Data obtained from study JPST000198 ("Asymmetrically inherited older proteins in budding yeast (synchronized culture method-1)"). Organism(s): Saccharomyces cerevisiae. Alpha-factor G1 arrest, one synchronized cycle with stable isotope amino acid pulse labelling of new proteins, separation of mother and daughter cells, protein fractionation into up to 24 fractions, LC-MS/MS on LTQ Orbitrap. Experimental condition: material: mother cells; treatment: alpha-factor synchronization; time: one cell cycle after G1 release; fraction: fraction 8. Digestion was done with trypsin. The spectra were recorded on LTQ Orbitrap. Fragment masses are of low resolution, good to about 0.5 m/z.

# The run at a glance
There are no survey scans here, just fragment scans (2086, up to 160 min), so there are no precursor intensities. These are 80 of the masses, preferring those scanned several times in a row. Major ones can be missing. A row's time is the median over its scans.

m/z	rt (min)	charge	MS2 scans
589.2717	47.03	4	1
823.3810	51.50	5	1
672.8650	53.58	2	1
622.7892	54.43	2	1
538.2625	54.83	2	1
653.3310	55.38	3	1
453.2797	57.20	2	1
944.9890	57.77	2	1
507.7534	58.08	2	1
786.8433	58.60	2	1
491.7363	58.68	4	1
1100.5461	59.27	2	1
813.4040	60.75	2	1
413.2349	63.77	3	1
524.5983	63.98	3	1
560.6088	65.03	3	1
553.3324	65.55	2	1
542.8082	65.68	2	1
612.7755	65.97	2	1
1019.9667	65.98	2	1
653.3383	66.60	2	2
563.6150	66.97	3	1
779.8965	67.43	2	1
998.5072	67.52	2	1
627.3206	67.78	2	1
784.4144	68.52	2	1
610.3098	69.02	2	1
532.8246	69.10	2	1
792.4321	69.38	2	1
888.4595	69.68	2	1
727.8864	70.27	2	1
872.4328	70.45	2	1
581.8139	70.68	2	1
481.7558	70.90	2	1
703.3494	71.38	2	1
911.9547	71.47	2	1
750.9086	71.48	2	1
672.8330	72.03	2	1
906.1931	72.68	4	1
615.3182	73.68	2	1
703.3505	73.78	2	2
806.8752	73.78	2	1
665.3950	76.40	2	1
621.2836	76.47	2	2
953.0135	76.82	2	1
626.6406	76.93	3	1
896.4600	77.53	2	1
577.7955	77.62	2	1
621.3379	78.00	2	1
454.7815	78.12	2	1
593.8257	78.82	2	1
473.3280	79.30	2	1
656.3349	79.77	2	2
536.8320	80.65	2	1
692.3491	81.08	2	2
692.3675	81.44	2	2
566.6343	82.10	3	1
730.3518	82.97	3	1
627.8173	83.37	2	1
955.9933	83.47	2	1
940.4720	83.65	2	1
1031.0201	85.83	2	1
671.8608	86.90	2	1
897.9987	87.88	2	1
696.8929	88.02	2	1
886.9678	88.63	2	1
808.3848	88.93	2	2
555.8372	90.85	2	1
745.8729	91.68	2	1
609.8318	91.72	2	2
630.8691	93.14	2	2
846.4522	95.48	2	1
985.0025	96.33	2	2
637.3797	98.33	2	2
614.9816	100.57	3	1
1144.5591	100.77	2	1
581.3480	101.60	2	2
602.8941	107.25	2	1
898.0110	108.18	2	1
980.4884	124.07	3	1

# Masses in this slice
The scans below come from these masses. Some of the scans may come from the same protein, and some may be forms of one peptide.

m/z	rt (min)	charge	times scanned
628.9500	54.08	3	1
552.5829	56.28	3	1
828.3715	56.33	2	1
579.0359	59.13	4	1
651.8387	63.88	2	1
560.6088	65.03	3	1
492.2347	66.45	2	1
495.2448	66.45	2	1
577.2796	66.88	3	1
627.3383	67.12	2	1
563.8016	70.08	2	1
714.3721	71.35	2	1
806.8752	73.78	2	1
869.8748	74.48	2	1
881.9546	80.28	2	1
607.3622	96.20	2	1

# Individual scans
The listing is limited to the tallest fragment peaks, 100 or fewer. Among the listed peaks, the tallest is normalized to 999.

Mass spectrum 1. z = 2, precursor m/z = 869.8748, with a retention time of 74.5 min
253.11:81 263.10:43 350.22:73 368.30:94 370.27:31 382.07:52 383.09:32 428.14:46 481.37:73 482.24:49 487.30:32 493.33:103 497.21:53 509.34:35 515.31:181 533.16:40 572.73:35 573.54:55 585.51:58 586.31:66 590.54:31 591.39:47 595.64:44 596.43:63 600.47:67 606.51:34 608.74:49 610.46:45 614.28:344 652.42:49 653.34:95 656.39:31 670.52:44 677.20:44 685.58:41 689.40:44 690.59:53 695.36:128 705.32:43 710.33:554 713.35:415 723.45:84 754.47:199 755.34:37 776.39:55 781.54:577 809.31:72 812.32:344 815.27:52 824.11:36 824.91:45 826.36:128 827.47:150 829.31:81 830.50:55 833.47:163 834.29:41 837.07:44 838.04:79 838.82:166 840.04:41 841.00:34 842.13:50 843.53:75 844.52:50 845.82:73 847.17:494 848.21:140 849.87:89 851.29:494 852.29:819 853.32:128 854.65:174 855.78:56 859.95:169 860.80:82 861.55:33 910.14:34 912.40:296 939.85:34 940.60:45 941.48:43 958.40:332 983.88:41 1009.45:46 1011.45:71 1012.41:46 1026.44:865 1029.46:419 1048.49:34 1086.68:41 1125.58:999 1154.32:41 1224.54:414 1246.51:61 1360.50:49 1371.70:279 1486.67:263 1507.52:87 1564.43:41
Assignment: DHDFVVNMAGC(cam)NFGR
Conf.: 99%
Not ruled out: nothing close
Peak identities: 493.33 (y4); 653.34 (y5); 710.33 (y6); 781.54 (y7); 912.40 (y8); 1026.44 (y9); 1125.58 (y10); 1224.54 (y11); 1371.70 (y12); 1486.67 (y13); 812.32 (y14++); 253.11 (b2); 368.30 (b3); 614.28 (b5); 713.35 (b6); 827.47 (b7); 958.40 (b8); 1029.46 (b9); 1246.51 (b11); 1360.50 (b12); 1507.52 (b13); 754.47 (b13++); 1009.45 (y9-NH3); 350.22 (b3-H2O); 497.21 (b4-H2O); 695.36 (b6-H2O); 809.31 (b7-H2O); 1011.45 (b9-H2O); 487.30 (a4); 586.31 (a5); 515.31 (b4 or b9++)

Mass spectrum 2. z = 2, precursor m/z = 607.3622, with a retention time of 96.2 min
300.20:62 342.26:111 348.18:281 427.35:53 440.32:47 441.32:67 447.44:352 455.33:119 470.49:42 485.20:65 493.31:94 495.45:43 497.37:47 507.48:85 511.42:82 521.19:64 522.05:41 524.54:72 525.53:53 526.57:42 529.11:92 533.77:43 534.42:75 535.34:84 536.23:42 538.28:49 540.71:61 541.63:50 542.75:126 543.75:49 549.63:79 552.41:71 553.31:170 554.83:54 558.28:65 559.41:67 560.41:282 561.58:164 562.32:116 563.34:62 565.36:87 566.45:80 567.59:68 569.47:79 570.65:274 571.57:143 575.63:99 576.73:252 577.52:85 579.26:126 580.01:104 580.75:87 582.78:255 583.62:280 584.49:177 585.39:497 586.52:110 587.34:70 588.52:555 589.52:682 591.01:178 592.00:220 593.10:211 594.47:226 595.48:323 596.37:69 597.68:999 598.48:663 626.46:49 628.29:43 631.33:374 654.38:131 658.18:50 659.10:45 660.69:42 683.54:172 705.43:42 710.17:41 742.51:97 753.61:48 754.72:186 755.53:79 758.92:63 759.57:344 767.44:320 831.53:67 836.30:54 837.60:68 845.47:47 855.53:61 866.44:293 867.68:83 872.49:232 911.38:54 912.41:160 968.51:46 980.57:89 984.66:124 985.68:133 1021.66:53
Assignment: LDILQAIVNSK
Conf.: 99%
Not ruled out: nothing close
Peak identities: 348.18 (y3); 447.44 (y4); 560.41 (y5); 631.33 (y6); 759.57 (y7); 872.49 (y8); 985.68 (y9); 493.31 (y9++); 342.26 (b3); 455.33 (b4); 654.38 (b6); 767.44 (b7); 866.44 (b8); 980.57 (b9); 855.53 (y8-NH3); 565.36 (b5-H2O); 427.35 (a4)

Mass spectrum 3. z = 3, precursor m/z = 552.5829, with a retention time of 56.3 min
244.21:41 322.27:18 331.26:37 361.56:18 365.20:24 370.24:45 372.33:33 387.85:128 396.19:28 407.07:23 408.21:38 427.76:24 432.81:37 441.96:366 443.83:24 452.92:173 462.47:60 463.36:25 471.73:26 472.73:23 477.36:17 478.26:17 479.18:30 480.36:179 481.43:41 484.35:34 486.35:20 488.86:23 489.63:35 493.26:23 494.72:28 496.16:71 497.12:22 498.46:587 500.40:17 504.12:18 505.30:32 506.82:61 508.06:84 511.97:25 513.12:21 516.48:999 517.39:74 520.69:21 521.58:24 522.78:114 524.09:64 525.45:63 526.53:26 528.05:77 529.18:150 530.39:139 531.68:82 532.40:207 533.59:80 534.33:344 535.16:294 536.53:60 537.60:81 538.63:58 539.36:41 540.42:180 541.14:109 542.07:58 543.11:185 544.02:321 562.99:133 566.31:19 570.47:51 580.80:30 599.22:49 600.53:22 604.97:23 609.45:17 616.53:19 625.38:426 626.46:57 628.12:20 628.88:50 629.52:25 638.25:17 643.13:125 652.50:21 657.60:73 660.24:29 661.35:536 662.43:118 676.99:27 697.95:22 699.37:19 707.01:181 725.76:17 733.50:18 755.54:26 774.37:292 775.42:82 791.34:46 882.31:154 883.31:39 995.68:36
Assignment: NHIMEPC(cam)IEC(cam)QPK
Conf.: 99%
Not ruled out: nothing close
Peak identities: 244.21 (y2); 372.33 (y3); 532.40 (y4); 661.35 (y5); 774.37 (y6); 387.85 (y6++); 516.48 (y8++); 365.20 (b3); 496.16 (b4); 625.38 (b5); 882.31 (b7); 441.96 (b7++); 498.46 (b8++); 562.99 (b9++); 643.13 (b10++); 707.01 (b11++); 497.12 (b4 M+1); 533.59 (y4 M+1); 626.46 (b5 M+1); 662.43 (y5 M+1); 775.42 (y6 M+1); 883.31 (b7 M+1)

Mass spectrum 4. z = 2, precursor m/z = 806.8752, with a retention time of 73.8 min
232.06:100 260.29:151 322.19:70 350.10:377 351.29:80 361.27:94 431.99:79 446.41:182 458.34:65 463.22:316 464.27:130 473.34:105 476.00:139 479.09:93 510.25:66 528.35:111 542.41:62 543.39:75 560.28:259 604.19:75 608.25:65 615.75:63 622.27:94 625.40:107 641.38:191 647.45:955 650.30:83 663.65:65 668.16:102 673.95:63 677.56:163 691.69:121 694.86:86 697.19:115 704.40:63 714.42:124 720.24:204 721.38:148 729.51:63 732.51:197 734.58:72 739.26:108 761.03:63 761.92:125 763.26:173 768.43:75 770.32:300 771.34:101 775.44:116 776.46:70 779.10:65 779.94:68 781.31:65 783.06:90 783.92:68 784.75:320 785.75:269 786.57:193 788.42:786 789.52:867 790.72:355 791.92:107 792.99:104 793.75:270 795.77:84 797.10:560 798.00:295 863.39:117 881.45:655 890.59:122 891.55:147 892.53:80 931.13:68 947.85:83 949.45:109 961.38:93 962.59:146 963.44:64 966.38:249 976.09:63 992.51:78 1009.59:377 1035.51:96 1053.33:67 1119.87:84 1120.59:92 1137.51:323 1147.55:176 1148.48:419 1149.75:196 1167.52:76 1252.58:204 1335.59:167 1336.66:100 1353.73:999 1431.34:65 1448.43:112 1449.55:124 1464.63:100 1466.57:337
Assignment: C(cam)VTDQQAYSNWLK
Conf.: 99%
Not ruled out: nothing close
Peak identities: 260.29 (y2); 446.41 (y3); 560.28 (y4); 647.45 (y5); 881.45 (y7); 1009.59 (y8); 1137.51 (y9); 1252.58 (y10); 1353.73 (y11); 677.56 (y11++); 361.27 (b3); 476.00 (b4); 604.19 (b5); 966.38 (b8); 1053.33 (b9); 1167.52 (b10); 1466.57 (b12); 542.41 (y4-H2O); 543.39 (y4-NH3); 863.39 (y7-H2O); 992.51 (y8-NH3); 1120.59 (y9-NH3); 458.34 (b4-H2O); 714.42 (b6-H2O); 949.45 (b8-NH3); 1035.51 (b9-H2O); 1449.55 (b12-NH3); 232.06 (a2); 704.40 (a6); 1335.59 (b11-H2O or y11-H2O)

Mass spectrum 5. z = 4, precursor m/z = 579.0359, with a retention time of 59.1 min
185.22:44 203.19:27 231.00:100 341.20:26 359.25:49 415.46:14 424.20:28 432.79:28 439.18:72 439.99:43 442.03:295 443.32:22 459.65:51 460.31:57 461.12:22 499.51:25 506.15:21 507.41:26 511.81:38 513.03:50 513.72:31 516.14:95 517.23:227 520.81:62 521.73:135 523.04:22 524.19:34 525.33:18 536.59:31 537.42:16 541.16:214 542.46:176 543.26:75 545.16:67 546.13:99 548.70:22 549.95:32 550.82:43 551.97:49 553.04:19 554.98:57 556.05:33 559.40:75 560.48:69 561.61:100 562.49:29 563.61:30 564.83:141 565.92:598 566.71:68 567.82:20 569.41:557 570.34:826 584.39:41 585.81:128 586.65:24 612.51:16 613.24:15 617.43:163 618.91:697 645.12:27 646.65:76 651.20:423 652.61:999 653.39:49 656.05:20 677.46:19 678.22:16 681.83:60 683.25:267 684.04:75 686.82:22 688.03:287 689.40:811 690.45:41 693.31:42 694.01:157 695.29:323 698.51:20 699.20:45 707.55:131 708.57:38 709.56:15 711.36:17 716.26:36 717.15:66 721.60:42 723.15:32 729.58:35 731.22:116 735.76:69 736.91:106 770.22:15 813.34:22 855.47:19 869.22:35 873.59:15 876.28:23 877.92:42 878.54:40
Assignment: DDQTVESYHIQDGHSVHLVK(+6)
Conf.: 99%
Not ruled out: nothing close
Peak identities: 652.61 (y17+++); 695.29 (y18+++); 231.00 (b2); 541.16 (b5-H2O); 442.03 (b4-H2O or y8++); 542.46 (b14+++ or y14+++); 585.81 (b10-H2O++ or y15+++)

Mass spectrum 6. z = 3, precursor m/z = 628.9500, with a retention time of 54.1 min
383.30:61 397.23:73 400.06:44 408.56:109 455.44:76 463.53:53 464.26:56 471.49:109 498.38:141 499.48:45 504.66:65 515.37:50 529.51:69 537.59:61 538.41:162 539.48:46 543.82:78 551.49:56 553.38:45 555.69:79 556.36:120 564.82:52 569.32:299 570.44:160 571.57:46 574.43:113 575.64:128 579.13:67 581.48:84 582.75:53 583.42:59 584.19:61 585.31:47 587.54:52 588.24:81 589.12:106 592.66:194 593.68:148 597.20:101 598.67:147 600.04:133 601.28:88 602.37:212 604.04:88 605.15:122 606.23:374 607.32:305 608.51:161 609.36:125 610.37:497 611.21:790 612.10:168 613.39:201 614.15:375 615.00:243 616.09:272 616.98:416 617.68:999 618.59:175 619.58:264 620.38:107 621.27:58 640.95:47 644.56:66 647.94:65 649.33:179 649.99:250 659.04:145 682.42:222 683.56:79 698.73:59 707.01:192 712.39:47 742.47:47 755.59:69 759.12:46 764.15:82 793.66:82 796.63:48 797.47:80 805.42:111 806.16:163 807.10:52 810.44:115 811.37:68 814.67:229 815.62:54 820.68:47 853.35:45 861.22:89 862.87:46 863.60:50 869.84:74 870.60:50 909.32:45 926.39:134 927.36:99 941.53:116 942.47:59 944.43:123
Assignment: C(cam)PTNDGNGQMQLADHVK
Conf.: 99%
Not ruled out: nothing close
Peak identities: 383.30 (y3); 498.38 (y4); 569.32 (y5); 682.42 (y6); 810.44 (y7); 941.53 (y8); 471.49 (y8++); 649.33 (y12++); 707.01 (y13++); 764.15 (y14++); 814.67 (y15++); 588.24 (b5); 944.43 (b9); 538.41 (b10++); 602.37 (b11++); 659.04 (b12++); 499.48 (y4 M+1); 683.56 (y6 M+1); 811.37 (y7 M+1); 942.47 (y8 M+1)

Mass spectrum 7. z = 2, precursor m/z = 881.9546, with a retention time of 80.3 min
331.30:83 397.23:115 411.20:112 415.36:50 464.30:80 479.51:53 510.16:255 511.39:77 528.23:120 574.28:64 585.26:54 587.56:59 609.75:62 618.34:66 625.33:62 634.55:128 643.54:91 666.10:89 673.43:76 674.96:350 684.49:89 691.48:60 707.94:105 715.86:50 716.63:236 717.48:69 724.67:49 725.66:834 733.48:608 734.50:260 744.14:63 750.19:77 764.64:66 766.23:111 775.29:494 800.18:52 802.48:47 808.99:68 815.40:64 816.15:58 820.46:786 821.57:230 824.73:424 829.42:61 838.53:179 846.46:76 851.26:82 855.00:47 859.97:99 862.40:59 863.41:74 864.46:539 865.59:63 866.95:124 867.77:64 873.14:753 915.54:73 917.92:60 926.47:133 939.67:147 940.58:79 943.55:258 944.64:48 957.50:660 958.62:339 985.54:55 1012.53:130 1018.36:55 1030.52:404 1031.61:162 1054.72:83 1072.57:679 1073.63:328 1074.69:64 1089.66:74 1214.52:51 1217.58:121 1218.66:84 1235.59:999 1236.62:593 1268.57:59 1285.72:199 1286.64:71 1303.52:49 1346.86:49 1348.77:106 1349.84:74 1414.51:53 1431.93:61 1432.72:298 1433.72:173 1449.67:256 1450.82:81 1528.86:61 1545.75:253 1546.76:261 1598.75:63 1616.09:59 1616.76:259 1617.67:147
Assignment: DVVTLYDHSPSAFLAK
Conf.: 99%
Not ruled out: nothing close
Peak identities: 331.30 (y3); 733.48 (y7); 820.46 (y8); 411.20 (y8++); 957.50 (y9); 1072.57 (y10); 1235.59 (y11); 1348.77 (y12); 674.96 (y12++); 1449.67 (y13); 725.66 (y13++); 775.29 (y14++); 824.73 (y15++); 415.36 (b4); 528.23 (b5); 691.48 (b6); 943.55 (b8); 1030.52 (b9); 1214.52 (b11); 1285.72 (b12); 643.54 (b12++); 1432.72 (b13); 1545.75 (b14); 1616.76 (b15); 802.48 (y8-H2O); 1217.58 (y11-H2O); 397.23 (b4-H2O); 510.16 (b5-H2O); 673.43 (b6-H2O); 1012.53 (b9-H2O); 1598.75 (b15-H2O); 915.54 (a8); 873.14 (p-H2O++); 734.50 (y7 M+1); 821.57 (y8 M+1); 944.64 (b8 M+1); 958.62 (y9 M+1); 1031.61 (b9 M+1); 1073.63 (y10 M+1); 1218.66 (y11-H2O M+1); 1236.62 (y11 M+1); 1286.64 (b12 M+1); 1349.84 (y12 M+1); 1433.72 (b13 M+1); 1450.82 (y13 M+1); 1546.76 (b14 M+1); 1617.67 (b15 M+1)

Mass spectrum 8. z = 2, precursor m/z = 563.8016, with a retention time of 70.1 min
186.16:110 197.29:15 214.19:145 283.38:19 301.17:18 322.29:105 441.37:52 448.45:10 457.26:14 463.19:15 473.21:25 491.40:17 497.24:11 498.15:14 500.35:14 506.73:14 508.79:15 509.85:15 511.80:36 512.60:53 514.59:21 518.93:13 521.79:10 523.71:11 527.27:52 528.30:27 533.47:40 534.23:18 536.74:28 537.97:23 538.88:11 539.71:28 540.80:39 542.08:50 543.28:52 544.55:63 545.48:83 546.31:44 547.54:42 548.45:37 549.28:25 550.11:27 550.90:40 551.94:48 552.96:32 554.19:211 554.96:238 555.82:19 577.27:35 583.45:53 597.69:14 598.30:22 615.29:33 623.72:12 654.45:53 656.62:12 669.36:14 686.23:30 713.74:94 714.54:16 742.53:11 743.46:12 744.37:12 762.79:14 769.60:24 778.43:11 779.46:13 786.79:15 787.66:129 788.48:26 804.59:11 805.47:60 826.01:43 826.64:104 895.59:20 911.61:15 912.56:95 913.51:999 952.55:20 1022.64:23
Assignment: NVSGDAAALFR(+6)
Conf.: 99%
Not ruled out: nothing close
Peak identities: 441.37 (y3); 583.45 (y5); 654.45 (y6); 769.60 (y7); 826.64 (y8); 913.51 (y9); 214.19 (b2); 473.21 (b5); 615.29 (b7); 686.23 (b8); 527.27 (b6-NH3); 598.30 (b7-NH3); 186.16 (a2); 554.96 (p-H2O++)

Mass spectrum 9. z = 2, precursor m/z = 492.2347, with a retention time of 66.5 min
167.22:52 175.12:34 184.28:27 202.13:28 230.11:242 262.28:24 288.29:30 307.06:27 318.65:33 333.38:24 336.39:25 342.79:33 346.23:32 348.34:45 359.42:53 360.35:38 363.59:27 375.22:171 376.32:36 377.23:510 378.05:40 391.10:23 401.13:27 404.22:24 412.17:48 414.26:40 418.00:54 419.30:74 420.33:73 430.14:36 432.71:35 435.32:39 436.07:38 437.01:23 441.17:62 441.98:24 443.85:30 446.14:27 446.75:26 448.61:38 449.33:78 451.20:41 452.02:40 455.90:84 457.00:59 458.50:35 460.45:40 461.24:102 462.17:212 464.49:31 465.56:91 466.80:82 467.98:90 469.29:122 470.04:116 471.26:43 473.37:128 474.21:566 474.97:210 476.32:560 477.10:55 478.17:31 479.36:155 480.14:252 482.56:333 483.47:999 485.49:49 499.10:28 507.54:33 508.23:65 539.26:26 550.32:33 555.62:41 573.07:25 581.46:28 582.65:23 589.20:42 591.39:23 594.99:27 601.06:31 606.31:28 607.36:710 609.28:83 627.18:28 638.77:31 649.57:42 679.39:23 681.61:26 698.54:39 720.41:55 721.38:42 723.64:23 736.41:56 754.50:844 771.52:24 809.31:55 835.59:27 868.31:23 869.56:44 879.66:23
Assignment: NDFMTSLR
Conf.: 99%
Not ruled out: nothing close
Peak identities: 175.12 (y1); 288.29 (y2); 375.22 (y3); 476.32 (y4); 607.36 (y5); 754.50 (y6); 230.11 (b2); 377.23 (b3); 508.23 (b4); 609.28 (b5); 809.31 (b7); 736.41 (y6-H2O); 202.13 (a2); 483.47 (p-H2O++); 376.32 (y3 M+1); 378.05 (b3 M+1)

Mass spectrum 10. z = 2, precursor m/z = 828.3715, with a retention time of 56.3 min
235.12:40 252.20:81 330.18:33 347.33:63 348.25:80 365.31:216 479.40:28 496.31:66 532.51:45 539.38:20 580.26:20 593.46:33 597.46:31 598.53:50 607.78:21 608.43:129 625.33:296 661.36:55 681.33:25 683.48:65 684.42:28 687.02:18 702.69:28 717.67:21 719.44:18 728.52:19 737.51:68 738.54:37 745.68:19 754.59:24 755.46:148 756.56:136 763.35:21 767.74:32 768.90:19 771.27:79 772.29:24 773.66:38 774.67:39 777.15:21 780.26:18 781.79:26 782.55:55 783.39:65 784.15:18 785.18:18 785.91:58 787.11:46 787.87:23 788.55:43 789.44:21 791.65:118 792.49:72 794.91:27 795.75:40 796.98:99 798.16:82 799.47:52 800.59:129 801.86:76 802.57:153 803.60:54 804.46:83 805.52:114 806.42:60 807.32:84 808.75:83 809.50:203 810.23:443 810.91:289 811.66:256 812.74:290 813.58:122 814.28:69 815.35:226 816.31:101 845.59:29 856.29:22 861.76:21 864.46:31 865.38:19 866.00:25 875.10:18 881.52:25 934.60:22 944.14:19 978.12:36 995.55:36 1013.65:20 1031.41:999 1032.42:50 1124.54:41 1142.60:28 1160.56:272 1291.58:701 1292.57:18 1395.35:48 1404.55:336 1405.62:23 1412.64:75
The same neutral mass as scan 3, in a different charge state and at about the same time. Recurring here: scan 3's b3, b4, b5 and y5.
Assignment: NHIMEPC(cam)IEC(cam)QPK
Conf.: 99%
Not ruled out: nothing close
Peak identities: 661.36 (y5); 1031.41 (y8); 1160.56 (y9); 1291.58 (y10); 1404.55 (y11); 252.20 (b2); 365.31 (b3); 496.31 (b4); 625.33 (b5); 995.55 (b8); 1124.54 (b9); 1412.64 (b11); 755.46 (b12++); 1142.60 (y9-H2O); 235.12 (b2-NH3); 347.33 (b3-H2O); 348.25 (b3-NH3); 608.43 (b5-NH3); 864.46 (b7-H2O); 597.46 (a5); 1032.42 (y8 M+1); 1292.57 (y10 M+1); 1405.62 (y11 M+1)

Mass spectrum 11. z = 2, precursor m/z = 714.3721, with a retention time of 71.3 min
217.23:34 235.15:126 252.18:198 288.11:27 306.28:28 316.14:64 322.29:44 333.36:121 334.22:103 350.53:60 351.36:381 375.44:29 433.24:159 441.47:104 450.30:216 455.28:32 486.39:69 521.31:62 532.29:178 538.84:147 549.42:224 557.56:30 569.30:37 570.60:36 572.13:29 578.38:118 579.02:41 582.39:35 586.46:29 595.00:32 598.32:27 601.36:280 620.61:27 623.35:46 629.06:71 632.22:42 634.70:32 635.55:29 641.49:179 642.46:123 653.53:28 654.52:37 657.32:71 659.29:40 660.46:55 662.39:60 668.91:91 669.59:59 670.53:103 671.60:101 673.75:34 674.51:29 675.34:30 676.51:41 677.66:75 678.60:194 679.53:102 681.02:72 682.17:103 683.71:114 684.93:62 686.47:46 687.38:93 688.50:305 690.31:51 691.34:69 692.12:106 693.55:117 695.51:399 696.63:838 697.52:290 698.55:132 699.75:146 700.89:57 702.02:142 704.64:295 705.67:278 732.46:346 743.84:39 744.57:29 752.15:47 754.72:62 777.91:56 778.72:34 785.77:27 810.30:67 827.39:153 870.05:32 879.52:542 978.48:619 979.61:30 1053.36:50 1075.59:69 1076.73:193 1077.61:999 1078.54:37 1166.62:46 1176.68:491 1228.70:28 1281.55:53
Assignment: NHVVVFMPEIDK
Conf.: 99%
Not ruled out: nothing close
Peak identities: 601.36 (y5); 732.46 (y6); 879.52 (y7); 978.48 (y8); 1077.61 (y9); 1176.68 (y10); 252.18 (b2); 351.36 (b3); 450.30 (b4); 549.42 (b5); 696.63 (b6); 827.39 (b7); 1166.62 (b10); 641.49 (b11++); 486.39 (y4-H2O); 235.15 (b2-NH3); 333.36 (b3-H2O); 433.24 (b4-NH3); 532.29 (b5-NH3); 521.31 (a5); 697.52 (b6 M+1); 979.61 (y8 M+1); 1078.54 (y9 M+1)

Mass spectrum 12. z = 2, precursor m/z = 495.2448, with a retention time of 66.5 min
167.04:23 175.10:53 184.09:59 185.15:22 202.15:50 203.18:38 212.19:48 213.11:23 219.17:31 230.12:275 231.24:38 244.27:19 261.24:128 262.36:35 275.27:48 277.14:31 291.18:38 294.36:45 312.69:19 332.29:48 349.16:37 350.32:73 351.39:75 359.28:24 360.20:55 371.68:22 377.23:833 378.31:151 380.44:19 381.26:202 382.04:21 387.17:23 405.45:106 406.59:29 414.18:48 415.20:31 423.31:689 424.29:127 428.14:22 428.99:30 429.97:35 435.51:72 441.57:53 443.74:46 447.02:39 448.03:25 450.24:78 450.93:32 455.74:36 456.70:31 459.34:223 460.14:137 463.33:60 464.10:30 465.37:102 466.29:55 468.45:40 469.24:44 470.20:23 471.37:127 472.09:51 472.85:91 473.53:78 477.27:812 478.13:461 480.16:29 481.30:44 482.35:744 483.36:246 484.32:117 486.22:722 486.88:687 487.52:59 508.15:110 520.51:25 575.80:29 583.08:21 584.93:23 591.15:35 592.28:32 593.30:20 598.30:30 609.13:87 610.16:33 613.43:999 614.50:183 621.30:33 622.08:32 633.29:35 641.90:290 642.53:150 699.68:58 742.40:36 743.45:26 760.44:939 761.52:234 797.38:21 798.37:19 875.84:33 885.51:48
Against scan 9, this peptide measures about 6.02 Da heavier. Shared peaks include scan 9's b2, b3, b4 and b5. Moved by the same mass: that scan's y2 to 294.36, y3 to 381.26, y4 to 482.35, y5 to 613.43, y6 to 760.44.
Assignment: NDFMTSLR(+6)
Conf.: 99%
Not ruled out: nothing close
Peak identities: 294.36 (y2); 381.26 (y3); 482.35 (y4); 613.43 (y5); 760.44 (y6); 230.12 (b2); 377.23 (b3); 508.15 (b4); 609.13 (b5); 465.37 (y4-NH3); 742.40 (y6-H2O); 212.19 (b2-H2O); 360.20 (b3-NH3); 202.15 (a2); 349.16 (a3); 486.22 (p-H2O++); 378.31 (b3 M+1); 483.36 (y4 M+1); 610.16 (b5 M+1); 614.50 (y5 M+1); 761.52 (y6 M+1)

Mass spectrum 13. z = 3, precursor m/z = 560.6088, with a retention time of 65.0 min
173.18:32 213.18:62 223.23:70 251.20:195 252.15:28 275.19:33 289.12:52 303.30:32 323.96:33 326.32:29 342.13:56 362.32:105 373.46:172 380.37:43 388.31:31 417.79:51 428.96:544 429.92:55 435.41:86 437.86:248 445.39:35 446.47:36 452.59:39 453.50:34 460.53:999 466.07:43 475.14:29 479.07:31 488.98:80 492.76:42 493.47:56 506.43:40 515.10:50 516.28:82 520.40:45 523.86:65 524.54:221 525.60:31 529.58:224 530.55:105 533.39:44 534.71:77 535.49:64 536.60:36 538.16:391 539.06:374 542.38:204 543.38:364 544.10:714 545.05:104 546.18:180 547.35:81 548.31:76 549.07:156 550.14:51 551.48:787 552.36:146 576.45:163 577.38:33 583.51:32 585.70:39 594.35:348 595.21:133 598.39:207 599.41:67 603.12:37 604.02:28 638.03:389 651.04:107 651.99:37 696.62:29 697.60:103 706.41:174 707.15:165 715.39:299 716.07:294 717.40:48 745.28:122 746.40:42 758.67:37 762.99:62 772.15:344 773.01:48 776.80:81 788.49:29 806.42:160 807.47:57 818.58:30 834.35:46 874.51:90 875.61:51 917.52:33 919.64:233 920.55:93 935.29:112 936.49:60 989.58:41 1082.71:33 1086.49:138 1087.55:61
Assignment: HLELTPDEFYC(cam)KK
Conf.: 99%
Not ruled out: nothing close
Peak identities: 275.19 (y2); 435.41 (y3); 598.39 (y4); 745.28 (y5); 373.46 (y5++); 874.51 (y6); 437.86 (y6++); 989.58 (y7); 1086.49 (y8); 544.10 (y8++); 651.04 (y10++); 715.39 (y11++); 772.15 (y12++); 251.20 (b2); 806.42 (b7); 935.29 (b8); 706.41 (y11-H2O++); 362.32 (b3-H2O); 576.45 (b5-H2O); 223.23 (a2); 594.35 (b5 or y9++); 577.38 (b5-H2O M+1); 599.41 (y4 M+1); 746.40 (y5 M+1); 807.47 (b7 M+1); 875.61 (y6 M+1); 1087.55 (y8 M+1)

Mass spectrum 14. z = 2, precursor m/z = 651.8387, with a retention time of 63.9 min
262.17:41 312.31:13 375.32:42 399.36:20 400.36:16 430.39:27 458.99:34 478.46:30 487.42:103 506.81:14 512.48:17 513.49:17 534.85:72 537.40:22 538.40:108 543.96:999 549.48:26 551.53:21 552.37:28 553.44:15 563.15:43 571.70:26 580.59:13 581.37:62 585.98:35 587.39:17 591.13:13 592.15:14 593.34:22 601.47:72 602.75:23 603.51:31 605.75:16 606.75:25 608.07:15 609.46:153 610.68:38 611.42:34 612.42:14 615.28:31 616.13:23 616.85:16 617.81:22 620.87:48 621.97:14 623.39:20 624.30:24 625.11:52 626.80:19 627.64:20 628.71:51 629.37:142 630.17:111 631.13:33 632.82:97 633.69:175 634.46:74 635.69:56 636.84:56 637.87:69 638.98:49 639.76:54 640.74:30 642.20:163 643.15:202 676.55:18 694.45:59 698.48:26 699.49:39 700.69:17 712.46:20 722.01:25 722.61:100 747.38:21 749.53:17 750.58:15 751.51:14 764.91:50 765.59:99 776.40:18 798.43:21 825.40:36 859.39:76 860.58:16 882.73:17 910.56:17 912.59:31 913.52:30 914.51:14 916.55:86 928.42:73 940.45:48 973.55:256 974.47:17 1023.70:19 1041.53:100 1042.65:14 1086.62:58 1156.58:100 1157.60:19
Assignment: TDLGGHLAYLDK
Conf.: 99%
Not ruled out: nothing close
Peak identities: 262.17 (y2); 375.32 (y3); 538.40 (y4); 609.46 (y5); 722.61 (y6); 859.39 (y7); 916.55 (y8); 973.55 (y9); 487.42 (y9++); 1086.62 (y10); 543.96 (y10++); 581.37 (b6); 694.45 (b7); 765.59 (b8); 928.42 (b9); 1041.53 (b10); 1156.58 (b11); 747.38 (b8-H2O); 643.15 (p-H2O++); 860.58 (y7 M+1); 974.47 (y9 M+1); 1042.65 (b10 M+1); 1157.60 (b11 M+1)

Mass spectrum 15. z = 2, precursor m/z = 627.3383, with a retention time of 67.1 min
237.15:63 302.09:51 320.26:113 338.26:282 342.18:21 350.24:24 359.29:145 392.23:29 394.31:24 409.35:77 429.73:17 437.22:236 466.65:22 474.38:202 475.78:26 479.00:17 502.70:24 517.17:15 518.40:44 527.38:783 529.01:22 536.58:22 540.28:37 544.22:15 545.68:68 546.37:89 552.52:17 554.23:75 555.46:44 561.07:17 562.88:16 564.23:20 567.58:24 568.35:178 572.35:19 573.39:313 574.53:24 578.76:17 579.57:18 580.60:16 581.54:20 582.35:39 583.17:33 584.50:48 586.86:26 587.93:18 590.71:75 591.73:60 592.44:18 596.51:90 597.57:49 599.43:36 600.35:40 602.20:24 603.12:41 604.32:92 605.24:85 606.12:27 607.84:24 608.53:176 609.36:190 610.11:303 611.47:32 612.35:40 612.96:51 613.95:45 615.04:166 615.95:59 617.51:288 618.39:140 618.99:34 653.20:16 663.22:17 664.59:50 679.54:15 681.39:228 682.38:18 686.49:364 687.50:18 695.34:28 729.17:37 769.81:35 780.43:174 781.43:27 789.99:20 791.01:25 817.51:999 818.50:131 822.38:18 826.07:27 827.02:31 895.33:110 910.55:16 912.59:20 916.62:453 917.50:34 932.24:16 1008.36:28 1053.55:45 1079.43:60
Assignment: AEHVMLVDLAR
Conf.: 99%
Not ruled out: nothing close
Peak identities: 359.29 (y3); 474.38 (y4); 573.39 (y5); 686.49 (y6); 817.51 (y7); 916.62 (y8); 1053.55 (y9); 527.38 (y9++); 338.26 (b3); 437.22 (b4); 568.35 (b5); 681.39 (b6); 780.43 (b7); 320.26 (b3-H2O); 574.53 (y5 M+1); 682.38 (b6 M+1); 687.50 (y6 M+1); 781.43 (b7 M+1); 818.50 (y7 M+1); 917.50 (y8 M+1)

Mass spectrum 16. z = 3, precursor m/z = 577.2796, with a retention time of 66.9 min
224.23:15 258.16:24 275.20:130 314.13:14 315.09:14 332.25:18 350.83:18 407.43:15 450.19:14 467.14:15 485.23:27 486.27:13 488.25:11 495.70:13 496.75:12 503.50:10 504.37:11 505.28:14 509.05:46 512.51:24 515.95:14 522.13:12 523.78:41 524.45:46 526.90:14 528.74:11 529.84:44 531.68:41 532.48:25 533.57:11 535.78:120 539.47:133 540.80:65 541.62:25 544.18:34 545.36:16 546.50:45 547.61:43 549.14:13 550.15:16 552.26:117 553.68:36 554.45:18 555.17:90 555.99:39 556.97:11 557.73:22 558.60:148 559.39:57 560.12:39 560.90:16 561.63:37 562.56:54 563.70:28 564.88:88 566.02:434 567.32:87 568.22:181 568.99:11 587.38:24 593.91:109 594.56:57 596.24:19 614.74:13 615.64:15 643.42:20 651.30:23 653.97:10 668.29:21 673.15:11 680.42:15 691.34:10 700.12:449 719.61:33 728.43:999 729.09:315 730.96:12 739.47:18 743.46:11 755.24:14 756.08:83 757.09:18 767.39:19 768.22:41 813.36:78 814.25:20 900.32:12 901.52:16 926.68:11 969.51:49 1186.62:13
Assignment: NC(cam)GPDPYIIIHESSK
Conf.: 99%
Not ruled out: nothing close
Peak identities: 587.38 (y5); 813.36 (y7); 593.91 (y10++); 651.30 (y11++); 728.43 (y13++); 539.47 (y14+++); 275.20 (b2); 544.18 (b5); 700.12 (y6 or y12++); 545.36 (b5 M+1); 814.25 (y7 M+1)

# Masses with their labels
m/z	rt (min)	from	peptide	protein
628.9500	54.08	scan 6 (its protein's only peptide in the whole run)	C(cam)PTNDGNGQMQLADHVK	RCN1 (rests on one peptide)
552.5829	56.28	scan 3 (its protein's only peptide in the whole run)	NHIMEPC(cam)IEC(cam)QPK	HRT1 (rests on one peptide)
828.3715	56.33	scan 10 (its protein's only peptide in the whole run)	NHIMEPC(cam)IEC(cam)QPK	HRT1 (rests on one peptide)
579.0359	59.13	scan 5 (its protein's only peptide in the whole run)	DDQTVESYHIQDGHSVHLVK(+6)	DSK2 (rests on one peptide)
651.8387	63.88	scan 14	TDLGGHLAYLDK	EHT1
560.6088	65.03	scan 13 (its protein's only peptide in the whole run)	HLELTPDEFYC(cam)KK	ALT1 (rests on one peptide)
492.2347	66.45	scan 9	NDFMTSLR	MAE1
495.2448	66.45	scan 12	NDFMTSLR(+6)	MAE1
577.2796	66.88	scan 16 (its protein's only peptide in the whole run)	NC(cam)GPDPYIIIHESSK	MCM5 (rests on one peptide)
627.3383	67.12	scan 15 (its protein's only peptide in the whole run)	AEHVMLVDLAR	TRP2 (rests on one peptide)
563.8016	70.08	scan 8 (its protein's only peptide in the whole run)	NVSGDAAALFR(+6)	SWI3 (rests on one peptide)
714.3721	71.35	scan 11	NHVVVFMPEIDK	URA7
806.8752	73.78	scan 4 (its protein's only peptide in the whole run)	C(cam)VTDQQAYSNWLK	YKL023W (rests on one peptide)
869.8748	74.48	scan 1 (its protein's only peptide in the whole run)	DHDFVVNMAGC(cam)NFGR	MNN10 (rests on one peptide)
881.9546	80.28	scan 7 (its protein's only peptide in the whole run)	DVVTLYDHSPSAFLAK	PAM1 (rests on one peptide)
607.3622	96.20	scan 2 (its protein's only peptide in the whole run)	LDILQAIVNSK	PEX1 (rests on one peptide)